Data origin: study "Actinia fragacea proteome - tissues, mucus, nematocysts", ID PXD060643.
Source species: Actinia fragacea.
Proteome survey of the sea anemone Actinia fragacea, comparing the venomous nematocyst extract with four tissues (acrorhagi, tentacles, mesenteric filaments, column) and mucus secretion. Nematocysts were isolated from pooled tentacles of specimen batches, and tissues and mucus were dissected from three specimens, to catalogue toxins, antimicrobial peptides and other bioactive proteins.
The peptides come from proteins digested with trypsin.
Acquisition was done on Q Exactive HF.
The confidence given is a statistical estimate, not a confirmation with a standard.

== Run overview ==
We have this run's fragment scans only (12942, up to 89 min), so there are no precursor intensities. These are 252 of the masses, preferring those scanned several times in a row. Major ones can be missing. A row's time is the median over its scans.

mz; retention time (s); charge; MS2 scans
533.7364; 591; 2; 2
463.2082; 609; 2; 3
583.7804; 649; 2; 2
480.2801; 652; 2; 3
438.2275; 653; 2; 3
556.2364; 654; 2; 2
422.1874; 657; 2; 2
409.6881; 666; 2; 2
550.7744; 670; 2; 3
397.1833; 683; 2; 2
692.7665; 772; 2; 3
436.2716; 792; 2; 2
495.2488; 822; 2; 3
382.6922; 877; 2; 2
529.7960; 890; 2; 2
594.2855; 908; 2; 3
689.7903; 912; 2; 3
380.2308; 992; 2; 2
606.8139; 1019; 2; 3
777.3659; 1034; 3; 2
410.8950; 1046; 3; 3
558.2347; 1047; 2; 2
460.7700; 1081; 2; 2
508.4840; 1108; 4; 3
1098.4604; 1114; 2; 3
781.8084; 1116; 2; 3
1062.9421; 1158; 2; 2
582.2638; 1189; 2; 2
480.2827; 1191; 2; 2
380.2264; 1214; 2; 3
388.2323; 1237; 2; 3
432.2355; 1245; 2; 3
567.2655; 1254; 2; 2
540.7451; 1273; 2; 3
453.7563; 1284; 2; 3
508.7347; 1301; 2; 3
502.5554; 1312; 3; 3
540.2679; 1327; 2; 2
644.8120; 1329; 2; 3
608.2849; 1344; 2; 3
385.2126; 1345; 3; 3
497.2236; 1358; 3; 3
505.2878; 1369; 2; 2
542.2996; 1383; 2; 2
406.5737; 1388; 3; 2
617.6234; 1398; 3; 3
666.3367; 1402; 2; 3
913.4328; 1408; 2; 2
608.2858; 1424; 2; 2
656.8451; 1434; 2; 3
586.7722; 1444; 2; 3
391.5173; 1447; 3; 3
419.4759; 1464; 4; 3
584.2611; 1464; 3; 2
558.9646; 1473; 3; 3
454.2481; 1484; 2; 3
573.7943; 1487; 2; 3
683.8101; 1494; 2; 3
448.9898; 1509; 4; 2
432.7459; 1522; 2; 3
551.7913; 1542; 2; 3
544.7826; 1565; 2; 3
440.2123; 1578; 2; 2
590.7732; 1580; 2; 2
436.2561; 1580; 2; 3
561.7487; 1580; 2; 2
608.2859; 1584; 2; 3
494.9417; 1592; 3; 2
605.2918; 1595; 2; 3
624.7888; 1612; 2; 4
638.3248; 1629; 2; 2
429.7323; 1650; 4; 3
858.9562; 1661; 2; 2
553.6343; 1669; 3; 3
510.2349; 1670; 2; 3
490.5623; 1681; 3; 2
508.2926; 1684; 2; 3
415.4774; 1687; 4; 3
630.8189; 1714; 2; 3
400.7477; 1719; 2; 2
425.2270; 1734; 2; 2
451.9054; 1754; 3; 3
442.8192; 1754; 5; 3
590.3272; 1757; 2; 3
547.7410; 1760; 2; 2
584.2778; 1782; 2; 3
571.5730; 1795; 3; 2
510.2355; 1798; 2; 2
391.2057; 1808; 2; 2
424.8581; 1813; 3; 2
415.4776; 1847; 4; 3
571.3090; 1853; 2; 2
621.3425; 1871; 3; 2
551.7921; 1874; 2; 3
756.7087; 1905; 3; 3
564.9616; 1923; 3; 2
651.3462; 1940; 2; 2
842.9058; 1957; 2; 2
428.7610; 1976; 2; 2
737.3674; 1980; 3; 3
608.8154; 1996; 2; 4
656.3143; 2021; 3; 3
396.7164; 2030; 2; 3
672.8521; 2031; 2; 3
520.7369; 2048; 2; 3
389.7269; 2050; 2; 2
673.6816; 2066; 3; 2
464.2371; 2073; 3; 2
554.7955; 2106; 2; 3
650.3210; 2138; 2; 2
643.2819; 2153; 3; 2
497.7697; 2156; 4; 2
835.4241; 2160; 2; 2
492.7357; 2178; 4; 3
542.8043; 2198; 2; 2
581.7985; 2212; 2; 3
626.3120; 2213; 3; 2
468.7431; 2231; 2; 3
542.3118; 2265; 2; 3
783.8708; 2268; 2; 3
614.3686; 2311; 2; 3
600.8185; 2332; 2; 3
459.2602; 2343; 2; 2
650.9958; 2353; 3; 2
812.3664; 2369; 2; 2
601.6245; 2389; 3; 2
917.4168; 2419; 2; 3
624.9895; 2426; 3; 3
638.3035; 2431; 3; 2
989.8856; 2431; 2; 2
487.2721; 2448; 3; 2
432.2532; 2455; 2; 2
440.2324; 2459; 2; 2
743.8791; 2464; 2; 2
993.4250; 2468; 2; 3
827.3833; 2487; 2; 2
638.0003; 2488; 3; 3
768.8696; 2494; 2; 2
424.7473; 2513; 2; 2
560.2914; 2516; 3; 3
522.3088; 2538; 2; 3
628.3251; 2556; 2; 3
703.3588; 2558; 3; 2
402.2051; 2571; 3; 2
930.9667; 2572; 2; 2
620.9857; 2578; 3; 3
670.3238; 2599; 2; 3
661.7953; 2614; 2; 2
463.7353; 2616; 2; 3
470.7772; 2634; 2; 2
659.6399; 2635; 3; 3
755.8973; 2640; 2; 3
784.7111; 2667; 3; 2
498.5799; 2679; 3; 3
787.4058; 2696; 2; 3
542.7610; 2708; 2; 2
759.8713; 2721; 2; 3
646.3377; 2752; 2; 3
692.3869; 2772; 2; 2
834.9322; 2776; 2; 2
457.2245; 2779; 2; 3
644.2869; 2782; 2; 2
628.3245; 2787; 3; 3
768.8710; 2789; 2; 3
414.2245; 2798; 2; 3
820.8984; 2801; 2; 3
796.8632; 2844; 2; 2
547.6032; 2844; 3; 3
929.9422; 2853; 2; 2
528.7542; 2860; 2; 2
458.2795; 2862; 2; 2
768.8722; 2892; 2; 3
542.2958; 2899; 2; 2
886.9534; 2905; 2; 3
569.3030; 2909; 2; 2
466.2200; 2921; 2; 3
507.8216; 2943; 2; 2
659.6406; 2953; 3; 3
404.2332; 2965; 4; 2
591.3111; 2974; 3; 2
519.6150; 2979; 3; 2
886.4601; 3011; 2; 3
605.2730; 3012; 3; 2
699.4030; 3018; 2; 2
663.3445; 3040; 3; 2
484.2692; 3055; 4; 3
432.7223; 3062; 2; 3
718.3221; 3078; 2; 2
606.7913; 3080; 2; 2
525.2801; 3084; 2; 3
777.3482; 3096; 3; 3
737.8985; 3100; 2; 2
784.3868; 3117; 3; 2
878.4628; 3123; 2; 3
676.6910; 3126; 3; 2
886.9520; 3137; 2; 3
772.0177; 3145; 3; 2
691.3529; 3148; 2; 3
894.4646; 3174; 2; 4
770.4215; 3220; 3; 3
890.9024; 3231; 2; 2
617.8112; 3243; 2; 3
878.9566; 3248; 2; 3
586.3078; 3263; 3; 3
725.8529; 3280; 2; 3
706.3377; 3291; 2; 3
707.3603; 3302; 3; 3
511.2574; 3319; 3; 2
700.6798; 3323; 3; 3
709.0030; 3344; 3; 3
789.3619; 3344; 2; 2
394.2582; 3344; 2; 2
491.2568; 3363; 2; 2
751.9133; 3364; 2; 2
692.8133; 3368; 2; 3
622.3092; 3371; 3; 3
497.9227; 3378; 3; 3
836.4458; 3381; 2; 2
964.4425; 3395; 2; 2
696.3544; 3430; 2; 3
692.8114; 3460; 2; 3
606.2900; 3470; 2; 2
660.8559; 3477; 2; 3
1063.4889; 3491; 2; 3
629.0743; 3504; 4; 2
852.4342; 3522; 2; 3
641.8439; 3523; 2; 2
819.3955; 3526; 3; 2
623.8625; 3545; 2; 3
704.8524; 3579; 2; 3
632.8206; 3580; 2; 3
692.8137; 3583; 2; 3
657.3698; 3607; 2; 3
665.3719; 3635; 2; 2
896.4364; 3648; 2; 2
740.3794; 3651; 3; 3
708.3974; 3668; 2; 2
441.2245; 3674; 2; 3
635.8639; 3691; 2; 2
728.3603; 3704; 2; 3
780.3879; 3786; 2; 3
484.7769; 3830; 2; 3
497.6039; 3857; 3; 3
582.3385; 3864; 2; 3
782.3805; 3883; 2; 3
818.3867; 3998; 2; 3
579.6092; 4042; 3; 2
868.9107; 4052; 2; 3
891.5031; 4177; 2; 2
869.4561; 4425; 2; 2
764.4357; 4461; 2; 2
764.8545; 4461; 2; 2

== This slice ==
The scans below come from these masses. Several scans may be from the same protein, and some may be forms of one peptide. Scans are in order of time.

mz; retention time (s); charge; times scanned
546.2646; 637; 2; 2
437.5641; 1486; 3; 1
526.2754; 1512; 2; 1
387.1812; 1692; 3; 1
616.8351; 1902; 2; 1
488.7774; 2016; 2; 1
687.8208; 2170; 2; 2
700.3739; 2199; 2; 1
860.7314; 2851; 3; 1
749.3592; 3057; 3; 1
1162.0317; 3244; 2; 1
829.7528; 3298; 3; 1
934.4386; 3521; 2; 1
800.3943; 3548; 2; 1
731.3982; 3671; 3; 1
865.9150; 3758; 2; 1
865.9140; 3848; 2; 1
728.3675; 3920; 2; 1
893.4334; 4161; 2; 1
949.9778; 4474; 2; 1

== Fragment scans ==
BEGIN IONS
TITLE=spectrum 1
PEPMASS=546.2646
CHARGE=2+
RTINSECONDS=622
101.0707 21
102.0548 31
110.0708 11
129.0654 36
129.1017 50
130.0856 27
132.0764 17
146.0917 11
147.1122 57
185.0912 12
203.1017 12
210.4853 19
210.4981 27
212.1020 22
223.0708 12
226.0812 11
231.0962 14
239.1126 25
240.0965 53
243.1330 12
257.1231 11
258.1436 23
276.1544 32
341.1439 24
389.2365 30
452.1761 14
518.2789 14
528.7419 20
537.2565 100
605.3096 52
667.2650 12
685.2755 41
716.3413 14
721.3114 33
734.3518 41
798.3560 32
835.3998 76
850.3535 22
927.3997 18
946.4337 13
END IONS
Fragment ions: 147.1122 is y1 +K | 276.1544 is y2 +E | 389.2365 is y3 +L | 518.2789 is y4 +E | 605.3096 is y5 +S | 734.3518 is y6 +E | 835.3998 is y7 +T | 257.1231 is b2 +QQ | 129.1017 is y1-H2O | 130.0856 is y1-NH3 | 258.1436 is y2-H2O | 716.3413 is y6-H2O | 946.4337 is y8-NH3 | 239.1126 is b2-H2O | 240.0965 is b2-NH3 | 341.1439 is b3-NH3 | 685.2755 is b6-H2O | 798.3560 is b7-H2O | 927.3997 is b8-H2O | 101.0707 is a1 | 537.2565 is p-H2O++ | 203.1017 is internal TE-CO | 231.0962 is internal TE | 243.1330 is internal EL | 102.0548 is immonium E
Candidate peptides:
  QQTESELEK, probability 99%

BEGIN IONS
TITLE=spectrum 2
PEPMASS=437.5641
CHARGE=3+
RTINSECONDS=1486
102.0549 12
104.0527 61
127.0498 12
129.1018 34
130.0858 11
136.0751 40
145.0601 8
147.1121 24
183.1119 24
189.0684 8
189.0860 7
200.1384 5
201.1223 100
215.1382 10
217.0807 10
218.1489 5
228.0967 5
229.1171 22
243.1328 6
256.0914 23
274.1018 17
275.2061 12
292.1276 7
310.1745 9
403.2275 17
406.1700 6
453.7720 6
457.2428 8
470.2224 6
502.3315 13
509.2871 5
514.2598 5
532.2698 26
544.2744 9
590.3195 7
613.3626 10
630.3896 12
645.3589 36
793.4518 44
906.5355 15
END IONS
Fragment ions: 147.1121 is y1 +K | 275.2061 is y2 +K | 502.3315 is y4 +NL | 630.3896 is y5 +Q | 793.4518 is y6 +Y | 906.5355 is y7 +I | 453.7720 is y7++ | 590.3195 is y10++ +GSE | 189.0684 is b2 +MG | 129.1018 is y1-H2O | 130.0858 is y1-NH3 | 613.3626 is y5-NH3 | 509.2871 is y8-H2O++ | 256.0914 is internal GSE-H2O | 274.1018 is internal GSE | 406.1700 is internal YQN | 102.0549 is immonium E | 104.0527 is immonium M | 136.0751 is immonium Y
Candidate peptides:
  MGSEIYQNLKK, probability 99%

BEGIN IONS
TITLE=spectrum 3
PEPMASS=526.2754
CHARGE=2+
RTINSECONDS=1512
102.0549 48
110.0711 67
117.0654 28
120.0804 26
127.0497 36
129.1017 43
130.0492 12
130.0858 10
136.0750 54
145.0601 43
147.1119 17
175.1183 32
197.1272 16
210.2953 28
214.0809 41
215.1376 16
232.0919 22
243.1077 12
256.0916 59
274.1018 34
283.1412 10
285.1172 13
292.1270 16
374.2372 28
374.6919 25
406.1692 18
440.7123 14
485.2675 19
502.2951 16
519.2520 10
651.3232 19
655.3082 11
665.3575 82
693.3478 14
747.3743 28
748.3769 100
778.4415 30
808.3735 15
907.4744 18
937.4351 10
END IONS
Fragment ions: 147.1119 is y1 +K | 374.2372 is y3 +NL | 502.2951 is y4 +Q | 665.3575 is y5 +Y | 778.4415 is y6 +I | 907.4744 is y7 +E | 145.0601 is b2 +GS | 274.1018 is b3 +E | 129.1017 is y1-H2O | 130.0858 is y1-NH3 | 485.2675 is y4-NH3 | 127.0497 is b2-H2O | 256.0916 is b3-H2O | 117.0654 is a2 | 243.1077 is internal QN | 292.1270 is internal YQ | 406.1692 is internal YQN | 519.2520 is internal IYQN | 102.0549 is immonium E | 136.0750 is immonium Y
Candidate peptides:
  GSEIYQNLK, probability 99%

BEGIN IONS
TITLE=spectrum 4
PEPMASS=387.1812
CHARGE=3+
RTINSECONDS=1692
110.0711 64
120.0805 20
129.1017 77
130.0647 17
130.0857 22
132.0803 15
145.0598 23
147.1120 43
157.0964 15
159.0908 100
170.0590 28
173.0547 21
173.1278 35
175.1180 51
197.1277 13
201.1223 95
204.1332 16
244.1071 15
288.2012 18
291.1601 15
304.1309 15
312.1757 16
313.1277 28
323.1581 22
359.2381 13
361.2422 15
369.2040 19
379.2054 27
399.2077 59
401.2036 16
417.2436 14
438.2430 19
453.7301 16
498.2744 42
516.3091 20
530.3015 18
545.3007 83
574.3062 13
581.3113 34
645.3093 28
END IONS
Fragment ions: 175.1180 is y1 +R | 312.1757 is y2 +H | 399.2077 is y3 +S | 498.2744 is y4 +V | 645.3093 is y5 +M(+15.99) | 323.1581 is y5++ | 401.2036 is y7++ +GV | 173.0547 is b2 +N(+0.98)G | 581.3113 is y5-CH4SO | 291.1601 is y5-CH4SO++ | 369.2040 is y7-CH4SO++ | 145.0598 is a2 | 304.1309 is internal GVM(+15.99) | 110.0711 is immonium H | 159.0908 is immonium W
Candidate peptides:
  N(+0.98)GWGVM(+15.99)VSHR, probability 98%

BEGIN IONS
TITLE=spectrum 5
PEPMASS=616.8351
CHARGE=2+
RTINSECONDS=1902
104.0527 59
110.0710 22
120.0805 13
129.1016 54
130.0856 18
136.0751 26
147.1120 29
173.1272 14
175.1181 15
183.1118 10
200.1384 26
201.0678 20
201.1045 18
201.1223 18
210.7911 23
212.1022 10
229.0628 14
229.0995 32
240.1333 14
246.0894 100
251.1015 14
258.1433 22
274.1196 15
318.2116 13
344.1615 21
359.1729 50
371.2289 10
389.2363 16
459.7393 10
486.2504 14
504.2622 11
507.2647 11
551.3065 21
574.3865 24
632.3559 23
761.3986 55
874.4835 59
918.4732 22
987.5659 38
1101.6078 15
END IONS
Fragment ions: 147.1120 is y1 +K | 389.2363 is y3 +LE | 504.2622 is y4 +D | 632.3559 is y5 +K | 761.3986 is y6 +E | 874.4835 is y7 +I | 987.5659 is y8 +L | 1101.6078 is y9 +N | 551.3065 is y9++ | 246.0894 is b2 +MN | 359.1729 is b3 +L | 129.1016 is y1-H2O | 130.0856 is y1-NH3 | 258.1433 is y2-H2O | 371.2289 is y3-H2O | 486.2504 is y4-H2O | 229.0628 is b2-NH3 | 104.0527 is immonium M
Candidate peptides:
  MNLIEKDLEK, probability 90%

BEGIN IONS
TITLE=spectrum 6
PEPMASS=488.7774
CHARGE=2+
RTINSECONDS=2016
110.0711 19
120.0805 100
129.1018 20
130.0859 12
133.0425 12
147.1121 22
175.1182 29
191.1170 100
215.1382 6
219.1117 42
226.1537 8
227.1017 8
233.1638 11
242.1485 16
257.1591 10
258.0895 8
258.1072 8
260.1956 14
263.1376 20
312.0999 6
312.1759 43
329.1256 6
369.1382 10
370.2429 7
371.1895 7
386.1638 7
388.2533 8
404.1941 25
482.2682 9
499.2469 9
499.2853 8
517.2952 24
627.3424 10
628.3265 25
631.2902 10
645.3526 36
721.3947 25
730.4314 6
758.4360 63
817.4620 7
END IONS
Fragment ions: 147.1121 is y1 +K | 260.1956 is y2 +L | 388.2533 is y3 +Q | 517.2952 is y4 +E | 645.3526 is y5 +Q | 758.4360 is y6 +L | 219.1117 is b2 +AF | 129.1018 is y1-H2O | 130.0859 is y1-NH3 | 370.2429 is y3-H2O | 499.2853 is y4-H2O | 627.3424 is y5-H2O | 628.3265 is y5-NH3 | 191.1170 is a2 | 242.1485 is internal LQ | 258.1072 is internal QE | 371.1895 is internal LQE | 386.1638 is internal QEQ | 499.2469 is internal LQEQ | 120.0805 is immonium F
Candidate peptides:
  AFLQEQLK, probability 99%

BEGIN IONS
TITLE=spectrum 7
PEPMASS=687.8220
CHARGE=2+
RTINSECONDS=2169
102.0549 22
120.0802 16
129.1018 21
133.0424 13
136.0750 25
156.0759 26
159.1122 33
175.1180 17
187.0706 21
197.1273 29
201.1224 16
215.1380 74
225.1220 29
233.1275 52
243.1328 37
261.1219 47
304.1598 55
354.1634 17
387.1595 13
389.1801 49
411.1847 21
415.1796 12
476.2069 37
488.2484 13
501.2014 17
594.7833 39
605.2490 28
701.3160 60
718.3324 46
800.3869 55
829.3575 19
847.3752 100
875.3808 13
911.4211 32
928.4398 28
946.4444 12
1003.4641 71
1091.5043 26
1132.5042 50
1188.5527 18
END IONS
Fragment ions: 175.1180 is y1 +R | 304.1598 is y2 +E | 476.2069 is y4 +GD | 605.2490 is y5 +E | 718.3324 is y6 +L | 847.3752 is y7 +E | 946.4444 is y8 +V | 1003.4641 is y9 +G | 1132.5042 is y10 +E | 243.1328 is b2 +EL | 829.3575 is y7-H2O | 928.4398 is y8-H2O | 225.1220 is b2-H2O | 354.1634 is b3-H2O | 411.1847 is b4-H2O | 102.0549 is a1 | 215.1380 is a2 | 187.0706 is internal EG | 415.1796 is internal EGVE
Candidate peptides:
  ELEGVELEGDER, probability 99%

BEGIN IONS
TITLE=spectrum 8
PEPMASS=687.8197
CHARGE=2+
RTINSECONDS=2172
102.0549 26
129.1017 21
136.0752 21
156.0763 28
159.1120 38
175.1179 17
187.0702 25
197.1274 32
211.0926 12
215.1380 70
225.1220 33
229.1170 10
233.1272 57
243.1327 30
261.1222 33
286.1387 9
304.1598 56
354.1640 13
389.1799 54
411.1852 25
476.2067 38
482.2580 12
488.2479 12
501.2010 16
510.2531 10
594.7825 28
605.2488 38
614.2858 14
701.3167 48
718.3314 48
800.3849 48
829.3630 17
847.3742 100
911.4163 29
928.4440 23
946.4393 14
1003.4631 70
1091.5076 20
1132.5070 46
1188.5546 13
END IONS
The same precursor as scan 7 and at about the same time. Recurring here: scan 7's y2, y4, y5, y6, y7, y8, y9 and y10.
Fragment ions: 175.1179 is y1 +R | 304.1598 is y2 +E | 476.2067 is y4 +GD | 605.2488 is y5 +E | 718.3314 is y6 +L | 847.3742 is y7 +E | 946.4393 is y8 +V | 1003.4631 is y9 +G | 1132.5070 is y10 +E | 243.1327 is b2 +EL | 829.3630 is y7-H2O | 225.1220 is b2-H2O | 354.1640 is b3-H2O | 411.1852 is b4-H2O | 510.2531 is b5-H2O | 102.0549 is a1 | 215.1380 is a2 | 187.0702 is internal EG | 229.1170 is internal VE | 286.1387 is internal EGV
Candidate peptides:
  ELEGVELEGDER, probability 99%

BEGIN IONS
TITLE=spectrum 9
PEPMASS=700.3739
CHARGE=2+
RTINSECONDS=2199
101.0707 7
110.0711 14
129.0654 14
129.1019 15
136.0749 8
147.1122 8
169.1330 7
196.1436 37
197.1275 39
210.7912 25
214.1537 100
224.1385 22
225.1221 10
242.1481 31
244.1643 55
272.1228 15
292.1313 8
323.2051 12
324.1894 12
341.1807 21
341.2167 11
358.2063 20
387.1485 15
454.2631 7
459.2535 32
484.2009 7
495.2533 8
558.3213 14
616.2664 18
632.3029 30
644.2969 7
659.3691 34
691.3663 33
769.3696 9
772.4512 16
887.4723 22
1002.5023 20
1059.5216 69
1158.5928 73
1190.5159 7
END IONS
Fragment ions: 147.1122 is y1 +K | 244.1643 is y2 +P | 358.2063 is y3 +N | 459.2535 is y4 +T | 558.3213 is y5 +V | 659.3691 is y6 +T | 772.4512 is y7 +L | 887.4723 is y8 +D | 1002.5023 is y9 +D | 1059.5216 is y10 +G | 1158.5928 is y11 +V | 242.1481 is b2 +QI | 341.2167 is b3 +V | 129.1019 is y1-H2O | 341.1807 is y3-NH3 | 224.1385 is b2-H2O | 225.1221 is b2-NH3 | 323.2051 is b3-H2O | 324.1894 is b3-NH3 | 495.2533 is b5-H2O | 101.0707 is a1 | 214.1537 is a2 | 691.3663 is p-H2O++ | 272.1228 is internal VGD | 387.1485 is internal VGDD
Candidate peptides:
  QIVGDDLTVTNPK, probability 99%

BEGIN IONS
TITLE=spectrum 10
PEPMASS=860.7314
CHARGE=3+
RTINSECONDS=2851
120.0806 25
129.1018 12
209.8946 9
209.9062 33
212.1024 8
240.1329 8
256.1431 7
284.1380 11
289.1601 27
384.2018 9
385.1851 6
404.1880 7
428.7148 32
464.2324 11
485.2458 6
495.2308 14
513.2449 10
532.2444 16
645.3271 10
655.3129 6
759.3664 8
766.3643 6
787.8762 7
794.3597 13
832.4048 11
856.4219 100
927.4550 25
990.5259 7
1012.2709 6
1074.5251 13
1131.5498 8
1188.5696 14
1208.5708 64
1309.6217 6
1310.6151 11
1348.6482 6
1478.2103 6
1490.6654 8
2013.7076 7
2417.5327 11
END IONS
Fragment ions: 289.1601 is y2 +NR | 404.1880 is y3 +D | 532.2444 is y4 +Q | 645.3271 is y5 +I | 759.3664 is y6 +N | 856.4219 is y7 +P | 428.7148 is y7++ | 927.4550 is y8 +A | 464.2324 is y8++ | 1074.5251 is y9 +F | 1131.5498 is y10 +G | 1188.5696 is y11 +G | 240.1329 is b2-H2O | 212.1024 is internal PN | 120.0806 is immonium F
Candidate peptides:
  EKYGIDATNVGDEGGFAPNIQDNR, probability 90%

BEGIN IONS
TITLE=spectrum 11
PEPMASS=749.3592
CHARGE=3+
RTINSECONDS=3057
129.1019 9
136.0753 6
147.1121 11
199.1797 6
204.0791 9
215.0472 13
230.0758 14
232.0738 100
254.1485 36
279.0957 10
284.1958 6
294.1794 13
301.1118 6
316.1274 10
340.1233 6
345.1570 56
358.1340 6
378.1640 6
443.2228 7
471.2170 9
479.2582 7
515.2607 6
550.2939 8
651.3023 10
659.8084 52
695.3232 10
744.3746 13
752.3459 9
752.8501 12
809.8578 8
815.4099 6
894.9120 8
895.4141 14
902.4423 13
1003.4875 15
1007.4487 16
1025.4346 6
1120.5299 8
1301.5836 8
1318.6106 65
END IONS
Fragment ions: 147.1121 is y1 +K | 294.1794 is y2 +F | 479.2582 is y4 +NA | 550.2939 is y5 +A | 744.3746 is y7 +GH | 815.4099 is y8 +A | 902.4423 is y9 +S | 1003.4875 is y10 +T | 1318.6106 is y12 +PW(+31.99) | 659.8084 is y12++ | 695.3232 is y13++ +A | 752.3459 is y15++ +GG | 809.8578 is y16++ +D | 894.9120 is y18++ +GL | 232.0738 is b2 +AC(+57.02) | 345.1570 is b3 +I | 515.2607 is b5 +IG | 129.1019 is y1-H2O | 1301.5836 is y12-NH3 | 204.0791 is a2 | 230.0758 is internal DGG | 284.1958 is internal IIG | 301.1118 is internal DGGA | 316.1274 is internal PW(+31.99) | 752.8501 is y15++ M+1 | 895.4141 is y18++ M+1
Candidate peptides:
  AC(+57.02)IIGLDGGAPW(+31.99)TSAGHANAFK, probability 90%

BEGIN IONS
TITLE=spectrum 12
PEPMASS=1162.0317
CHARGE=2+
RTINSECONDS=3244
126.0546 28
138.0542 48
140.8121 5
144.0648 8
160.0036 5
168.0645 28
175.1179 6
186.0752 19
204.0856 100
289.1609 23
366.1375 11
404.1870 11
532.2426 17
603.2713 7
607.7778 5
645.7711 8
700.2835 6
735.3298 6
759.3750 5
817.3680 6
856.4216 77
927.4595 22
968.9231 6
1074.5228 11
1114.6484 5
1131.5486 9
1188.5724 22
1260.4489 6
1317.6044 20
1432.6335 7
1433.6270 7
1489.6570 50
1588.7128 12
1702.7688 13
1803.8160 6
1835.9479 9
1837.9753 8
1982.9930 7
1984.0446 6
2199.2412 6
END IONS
Relative to scan 10, this peptide measures about 257.12 Da lighter. The peaks in common include that scan's y3, y4, y6, y7, y8, y9, y10 and y11.
Fragment ions: 175.1179 is y1 +R | 289.1609 is y2 +N | 404.1870 is y3 +D | 532.2426 is y4 +Q | 759.3750 is y6 +NI | 856.4216 is y7 +P | 927.4595 is y8 +A | 1074.5228 is y9 +F | 1131.5486 is y10 +G | 1188.5724 is y11 +G | 1317.6044 is y12 +E | 1432.6335 is y13 +D | 1489.6570 is y14 +G | 1588.7128 is y15 +V | 1702.7688 is y16 +N | 1803.8160 is y17 +T | 735.3298 is b7 | 603.2713 is b6-H2O | 817.3680 is b8-NH3 | 1433.6270 is y13 M+1
Candidate peptides:
  YGIDATNVGDEGGFAPNIQDNR, probability 99%

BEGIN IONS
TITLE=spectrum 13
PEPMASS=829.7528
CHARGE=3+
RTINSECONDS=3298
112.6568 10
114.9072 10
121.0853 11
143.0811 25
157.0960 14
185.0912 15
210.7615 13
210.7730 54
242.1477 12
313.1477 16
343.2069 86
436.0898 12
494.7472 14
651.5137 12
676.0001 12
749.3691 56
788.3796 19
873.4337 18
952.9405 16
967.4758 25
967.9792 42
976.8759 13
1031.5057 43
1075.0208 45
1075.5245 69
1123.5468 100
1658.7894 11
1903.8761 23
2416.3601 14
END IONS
Fragment ions: 343.2069 is y3 +PAR | 788.3796 is y13++ | 873.4337 is y15++ +GI | 967.4758 is y17++ +ST | 1031.5057 is y19++ +GA | 1075.0208 is y20++ +S | 1123.5468 is y21++ +P | 749.3691 is y21+++ | 143.0811 is b2 +AA | 242.1477 is b3 +V | 1075.5245 is b12 | 157.0960 is internal PS-CO | 185.0912 is internal PS | 313.1477 is internal PSGA | 967.9792 is y17++ M+1
Candidate peptides:
  AAVPSGASTGIYEALELRDQDPAR, probability 90%

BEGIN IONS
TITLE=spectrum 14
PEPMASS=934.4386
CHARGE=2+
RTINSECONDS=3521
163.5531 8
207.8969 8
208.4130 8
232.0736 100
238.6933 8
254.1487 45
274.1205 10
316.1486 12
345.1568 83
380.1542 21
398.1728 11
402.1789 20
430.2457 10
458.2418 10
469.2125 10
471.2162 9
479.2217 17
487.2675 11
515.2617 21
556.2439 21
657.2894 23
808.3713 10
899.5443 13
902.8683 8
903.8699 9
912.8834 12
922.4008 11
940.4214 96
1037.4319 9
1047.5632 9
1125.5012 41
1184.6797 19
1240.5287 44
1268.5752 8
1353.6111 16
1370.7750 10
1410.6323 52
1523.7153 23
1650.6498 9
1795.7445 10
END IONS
Against scan 11, the neutral mass is about 378.19 Da lighter. Recurring here: that scan's b2, b3 and b5. Moved by the same mass: that scan's y12 to 940.4214 (y9 here).
Fragment ions: 398.1728 is y4 | 469.2125 is y5 +A | 556.2439 is y6 +S | 657.2894 is y7 +T | 940.4214 is y9 +PW | 1125.5012 is y12 +GGA | 1240.5287 is y13 +D | 1353.6111 is y14 +L | 1410.6323 is y15 +G | 1523.7153 is y16 +I | 232.0736 is b2 +AC(+57.02) | 345.1568 is b3 +I | 458.2418 is b4 +I | 515.2617 is b5 +G | 430.2457 is a4 | 487.2675 is a5 | 274.1205 is internal C(+57.02)I
Candidate peptides:
  AC(+57.02)IIGLDGGAPWTSAGHAN, probability 99%

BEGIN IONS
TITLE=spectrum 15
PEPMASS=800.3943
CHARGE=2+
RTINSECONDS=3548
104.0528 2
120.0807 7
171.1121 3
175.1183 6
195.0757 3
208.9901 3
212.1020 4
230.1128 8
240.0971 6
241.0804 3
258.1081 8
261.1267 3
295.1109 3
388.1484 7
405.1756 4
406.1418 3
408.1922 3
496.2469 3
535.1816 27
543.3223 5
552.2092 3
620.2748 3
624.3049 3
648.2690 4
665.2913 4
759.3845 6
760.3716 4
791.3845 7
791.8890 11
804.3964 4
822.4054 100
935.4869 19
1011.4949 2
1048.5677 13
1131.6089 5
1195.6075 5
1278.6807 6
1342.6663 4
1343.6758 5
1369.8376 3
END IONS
Fragment ions: 175.1183 is y1 +R | 496.2469 is y4 +SSF | 624.3049 is y6 +GA | 822.4054 is y8 +PT | 935.4869 is y9 +L | 1048.5677 is y10 +L | 1195.6075 is y11 +M(+15.99) | 1342.6663 is y12 +F | 258.1081 is b2 +QE | 405.1756 is b3 +F | 552.2092 is b4 +M(+15.99) | 665.2913 is b5 +L | 804.3964 is y8-H2O | 1131.6089 is y11-CH4SO | 1278.6807 is y12-CH4SO | 240.0971 is b2-H2O | 241.0804 is b2-NH3 | 388.1484 is b3-NH3 | 535.1816 is b4-NH3 | 648.2690 is b5-NH3 | 760.3716 is b6-H2O | 230.1128 is a2 | 791.3845 is p-H2O++ | 261.1267 is internal M(+15.99)L | 295.1109 is internal FM(+15.99) | 408.1922 is internal FM(+15.99)L | 104.0528 is immonium M | 120.0807 is immonium F | 791.8890 is p-H2O++ M+1 | 1343.6758 is y12 M+1
Candidate peptides:
  QEFM(+15.99)LLPTGASSFR, probability 99%

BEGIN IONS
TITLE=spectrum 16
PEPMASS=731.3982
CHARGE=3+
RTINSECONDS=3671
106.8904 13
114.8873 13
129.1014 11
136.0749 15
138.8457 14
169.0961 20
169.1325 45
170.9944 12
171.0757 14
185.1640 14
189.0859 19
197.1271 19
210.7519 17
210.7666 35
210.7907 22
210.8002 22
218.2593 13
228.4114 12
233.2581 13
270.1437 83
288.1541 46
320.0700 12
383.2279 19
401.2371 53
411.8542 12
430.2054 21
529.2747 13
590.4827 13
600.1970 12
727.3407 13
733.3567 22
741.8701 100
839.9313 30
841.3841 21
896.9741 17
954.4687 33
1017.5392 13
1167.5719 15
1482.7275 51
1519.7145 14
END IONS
Fragment ions: 727.3407 is y8 | 841.3841 is y9 +N | 954.4687 is y10 +I | 1167.5719 is y12 +NV | 1482.7275 is y15 +PAF | 741.8701 is y15++ | 839.9313 is y17++ +PV | 189.0859 is b2 +ST | 288.1541 is b3 +V | 401.2371 is b4 +I | 129.1014 is y1-H2O | 733.3567 is y15-NH3++ | 171.0757 is b2-H2O | 270.1437 is b3-H2O | 383.2279 is b4-H2O | 169.0961 is internal PA | 169.1325 is internal PV-CO | 197.1271 is internal PV | 430.2054 is internal PAFN | 529.2747 is internal PAFNV
Candidate peptides:
  STVILPVPAFNVINGGSHAGNK, probability 90%

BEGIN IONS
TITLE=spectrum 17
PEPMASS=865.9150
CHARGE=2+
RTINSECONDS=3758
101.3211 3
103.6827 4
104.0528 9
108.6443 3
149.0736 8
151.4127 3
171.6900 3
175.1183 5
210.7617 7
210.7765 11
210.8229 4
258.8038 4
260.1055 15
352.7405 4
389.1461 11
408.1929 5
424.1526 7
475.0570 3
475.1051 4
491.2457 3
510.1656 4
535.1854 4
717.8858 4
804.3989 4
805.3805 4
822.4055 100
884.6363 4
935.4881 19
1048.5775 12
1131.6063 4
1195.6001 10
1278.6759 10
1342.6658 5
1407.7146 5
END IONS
Against scan 15, this peptide measures about 131.04 Da heavier. The peaks in common include that scan's y1, y8, y9, y10, y11 and y12. Shifted by that mass: that scan's b2 to 389.1461 (b3 here).
Fragment ions: 175.1183 is y1 +R | 822.4055 is y8 | 935.4881 is y9 +L | 1048.5775 is y10 +L | 1195.6001 is y11 +M(+15.99) | 1342.6658 is y12 +F | 260.1055 is b2 +MQ | 389.1461 is b3 +E | 804.3989 is y8-H2O | 805.3805 is y8-NH3 | 1131.6063 is y11-CH4SO | 1278.6759 is y12-CH4SO | 1407.7146 is y13-CH4SO | 408.1929 is internal FM(+15.99)L | 424.1526 is internal EFM(+15.99) | 104.0528 is immonium M
Candidate peptides:
  MQEFM(+15.99)LLPTGASSFR, probability 99%

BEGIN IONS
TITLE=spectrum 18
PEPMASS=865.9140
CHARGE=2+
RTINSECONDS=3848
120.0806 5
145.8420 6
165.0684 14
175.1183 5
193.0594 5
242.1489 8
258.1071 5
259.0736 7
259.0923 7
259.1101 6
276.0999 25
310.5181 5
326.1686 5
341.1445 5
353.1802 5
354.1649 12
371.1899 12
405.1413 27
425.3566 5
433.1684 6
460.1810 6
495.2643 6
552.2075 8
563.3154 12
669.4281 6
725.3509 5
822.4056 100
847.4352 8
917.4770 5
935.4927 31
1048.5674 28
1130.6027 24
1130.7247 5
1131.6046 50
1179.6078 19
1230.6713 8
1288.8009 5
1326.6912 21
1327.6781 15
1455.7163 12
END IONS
The same precursor as scan 17. A modification may sit on another residue here, which would move the fragments between the two sites. Recurring here: that scan's y1, y8, y9 and y10.
Fragment ions: 175.1183 is y1 +R | 725.3509 is y7 | 822.4056 is y8 +P | 935.4927 is y9 +L | 1048.5674 is y10 +L | 1179.6078 is y11 +M | 1326.6912 is y12 +F | 1455.7163 is y13 +E | 276.0999 is b2 +M(+15.99)Q | 405.1413 is b3 +E | 552.2075 is b4 +F | 917.4770 is y9-H2O | 259.0736 is b2-NH3 | 341.1445 is b3-CH4SO | 258.1071 is internal QE | 120.0806 is immonium F
Candidate peptides:
  M(+15.99)QEFMLLPTGASSFR, probability 99%

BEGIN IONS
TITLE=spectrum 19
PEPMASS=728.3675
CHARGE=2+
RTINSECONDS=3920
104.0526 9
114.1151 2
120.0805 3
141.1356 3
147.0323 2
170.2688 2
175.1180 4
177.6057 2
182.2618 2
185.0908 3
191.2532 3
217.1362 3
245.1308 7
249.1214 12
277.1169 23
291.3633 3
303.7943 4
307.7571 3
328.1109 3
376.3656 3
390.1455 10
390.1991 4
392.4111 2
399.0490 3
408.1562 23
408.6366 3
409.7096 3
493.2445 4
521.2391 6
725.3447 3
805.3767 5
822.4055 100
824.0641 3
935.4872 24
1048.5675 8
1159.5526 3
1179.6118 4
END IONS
Relative to scan 15, this peptide measures about 144.05 Da lighter. The peaks in common include scan 15's y1, y8, y9 and y10. Moved by the same mass: that scan's b4 to 408.1562 (b3 here), b5 to 521.2391 (b4 here).
Fragment ions: 175.1180 is y1 +R | 822.4055 is y8 | 935.4872 is y9 +L | 1048.5675 is y10 +L | 1179.6118 is y11 +M | 277.1169 is b2 +EF | 408.1562 is b3 +M | 521.2391 is b4 +L | 805.3767 is y8-NH3 | 390.1455 is b3-H2O | 249.1214 is a2 | 493.2445 is a4 | 217.1362 is internal ML-CO | 245.1308 is internal ML | 104.0526 is immonium M | 120.0805 is immonium F
Candidate peptides:
  EFMLLPTGASSFR, probability 99%

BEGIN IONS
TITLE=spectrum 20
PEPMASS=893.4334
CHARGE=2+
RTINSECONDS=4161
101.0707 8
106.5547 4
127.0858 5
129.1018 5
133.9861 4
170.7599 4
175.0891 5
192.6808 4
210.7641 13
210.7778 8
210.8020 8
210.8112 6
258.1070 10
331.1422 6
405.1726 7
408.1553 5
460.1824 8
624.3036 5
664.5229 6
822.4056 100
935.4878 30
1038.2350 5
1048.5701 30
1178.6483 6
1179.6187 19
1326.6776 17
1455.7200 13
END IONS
Compared with scan 19, the neutral mass is about 330.13 Da heavier. Shared peaks include that scan's y8, y9, y10 and y11.
Fragment ions: 624.3036 is y6 | 822.4056 is y8 +PT | 935.4878 is y9 +L | 1048.5701 is y10 +L | 1179.6187 is y11 +M | 1326.6776 is y12 +F | 1455.7200 is y13 +E | 331.1422 is b3 +AMQ | 460.1824 is b4 +E | 175.0891 is a2 | 258.1070 is internal QE | 405.1726 is internal QEF | 408.1553 is internal EFM | 101.0707 is immonium Q
Candidate peptides:
  AMQEFMLLPTGASSFR, probability 90%

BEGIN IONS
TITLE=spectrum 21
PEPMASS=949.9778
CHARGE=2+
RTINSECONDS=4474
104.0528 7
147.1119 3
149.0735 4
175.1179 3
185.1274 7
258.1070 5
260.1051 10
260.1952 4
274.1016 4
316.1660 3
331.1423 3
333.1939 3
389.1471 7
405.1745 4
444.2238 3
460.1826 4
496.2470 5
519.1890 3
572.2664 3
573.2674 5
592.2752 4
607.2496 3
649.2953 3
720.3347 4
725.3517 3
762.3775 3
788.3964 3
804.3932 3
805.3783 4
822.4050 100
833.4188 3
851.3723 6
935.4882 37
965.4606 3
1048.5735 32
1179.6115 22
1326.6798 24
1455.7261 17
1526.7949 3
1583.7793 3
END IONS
Compared with scan 20, this peptide measures about 113.09 Da heavier. Recurring here: that scan's y8, y9, y10, y11, y12 and y13. Moved by the same mass: scan 20's b3 to 444.2238 (b4 here), b4 to 573.2674 (b5 here).
Fragment ions: 175.1179 is y1 +R | 496.2470 is y4 +SSF | 725.3517 is y7 +TGA | 822.4050 is y8 +P | 935.4882 is y9 +L | 1048.5735 is y10 +L | 1179.6115 is y11 +M | 1326.6798 is y12 +F | 1455.7261 is y13 +E | 1583.7793 is y14 +Q | 185.1274 is b2 +LA | 316.1660 is b3 +M | 444.2238 is b4 +Q | 573.2674 is b5 +E | 720.3347 is b6 +F | 851.3723 is b7 +M | 804.3932 is y8-H2O | 805.3783 is y8-NH3 | 258.1070 is internal QE | 260.1051 is internal MQ | 331.1423 is internal AMQ | 389.1471 is internal MQE | 405.1745 is internal QEF | 460.1826 is internal AMQE | 104.0528 is immonium M
Candidate peptides:
  LAMQEFMLLPTGASSFR, probability 99%

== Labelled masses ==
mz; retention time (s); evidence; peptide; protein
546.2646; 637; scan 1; QQTESELEK; Tropomyosin-2-like (A0A6P8I3W1)
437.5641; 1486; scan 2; MGSEIYQNLKK; Enolase (A0A6P8I1G4)
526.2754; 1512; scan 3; GSEIYQNLK; Enolase (A0A6P8I1G4)
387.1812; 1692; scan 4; N(+0.98)GWGVM(+15.99)VSHR; Enolase (A0A6P8I1G4)
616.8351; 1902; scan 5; MNLIEKDLEK; Tropomyosin-2-like (A0A6P8I3W1)
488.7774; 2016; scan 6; AFLQEQLK; Tropomyosin-2-like (A0A6P8I3W1)
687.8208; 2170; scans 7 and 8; ELEGVELEGDER; Tropomyosin-2-like (A0A6P8I3W1)
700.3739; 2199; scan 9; QIVGDDLTVTNPK; Enolase (A0A6P8I1G4)
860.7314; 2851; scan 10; EKYGIDATNVGDEGGFAPNIQDNR; Enolase (A0A6P8I1G4)
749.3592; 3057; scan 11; AC(+57.02)IIGLDGGAPW(+31.99)TSAGHANAFK; Profilin (A0A6P8HWP0)
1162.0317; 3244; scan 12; YGIDATNVGDEGGFAPNIQDNR; Enolase (A0A6P8I1G4)
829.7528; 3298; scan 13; AAVPSGASTGIYEALELRDQDPAR; Enolase (A0A6P8I1G4)
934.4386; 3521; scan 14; AC(+57.02)IIGLDGGAPWTSAGHAN; Profilin (A0A6P8HWP0)
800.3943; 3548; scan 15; QEFM(+15.99)LLPTGASSFR; Enolase (A0A6P8I1G4)
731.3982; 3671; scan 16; STVILPVPAFNVINGGSHAGNK; Enolase (A0A6P8I1G4)
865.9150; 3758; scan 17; MQEFM(+15.99)LLPTGASSFR; Enolase (A0A6P8I1G4)
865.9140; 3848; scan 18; M(+15.99)QEFMLLPTGASSFR; Enolase (A0A6P8I1G4)
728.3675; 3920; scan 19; EFMLLPTGASSFR; Enolase (A0A6P8I1G4)
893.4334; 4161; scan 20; AMQEFMLLPTGASSFR; Enolase (A0A6P8I1G4)
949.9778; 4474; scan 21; LAMQEFMLLPTGASSFR; Enolase (A0A6P8I1G4)

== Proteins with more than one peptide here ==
- Scans 1, 5, 6, 7 and 8: 4 peptides of Tropomyosin-2-like (LOC116295717, A0A6P8I3W1, Actinia tenebrosa). These scans cover residues 58-67, 95-106, 136-144 and 192-199 of its 252 residues.
- Scans 2, 3, 4, 9, 10, 12, 13, 15, 16, 17, 18, 19, 20 and 21: 13 peptides of Enolase (LOC116297526, A0A6P8I1G4, Actinia tenebrosa). These scans cover residues 79-102, 187-225, 230-240, 244-267, 361-373 and 410-419 of its 480 residues.
- Scans 11 and 14: 2 peptides of Profilin (LOC116295971, A0A6P8HWP0, Actinia tenebrosa). These scans cover residues 26-47 of its 140 residues.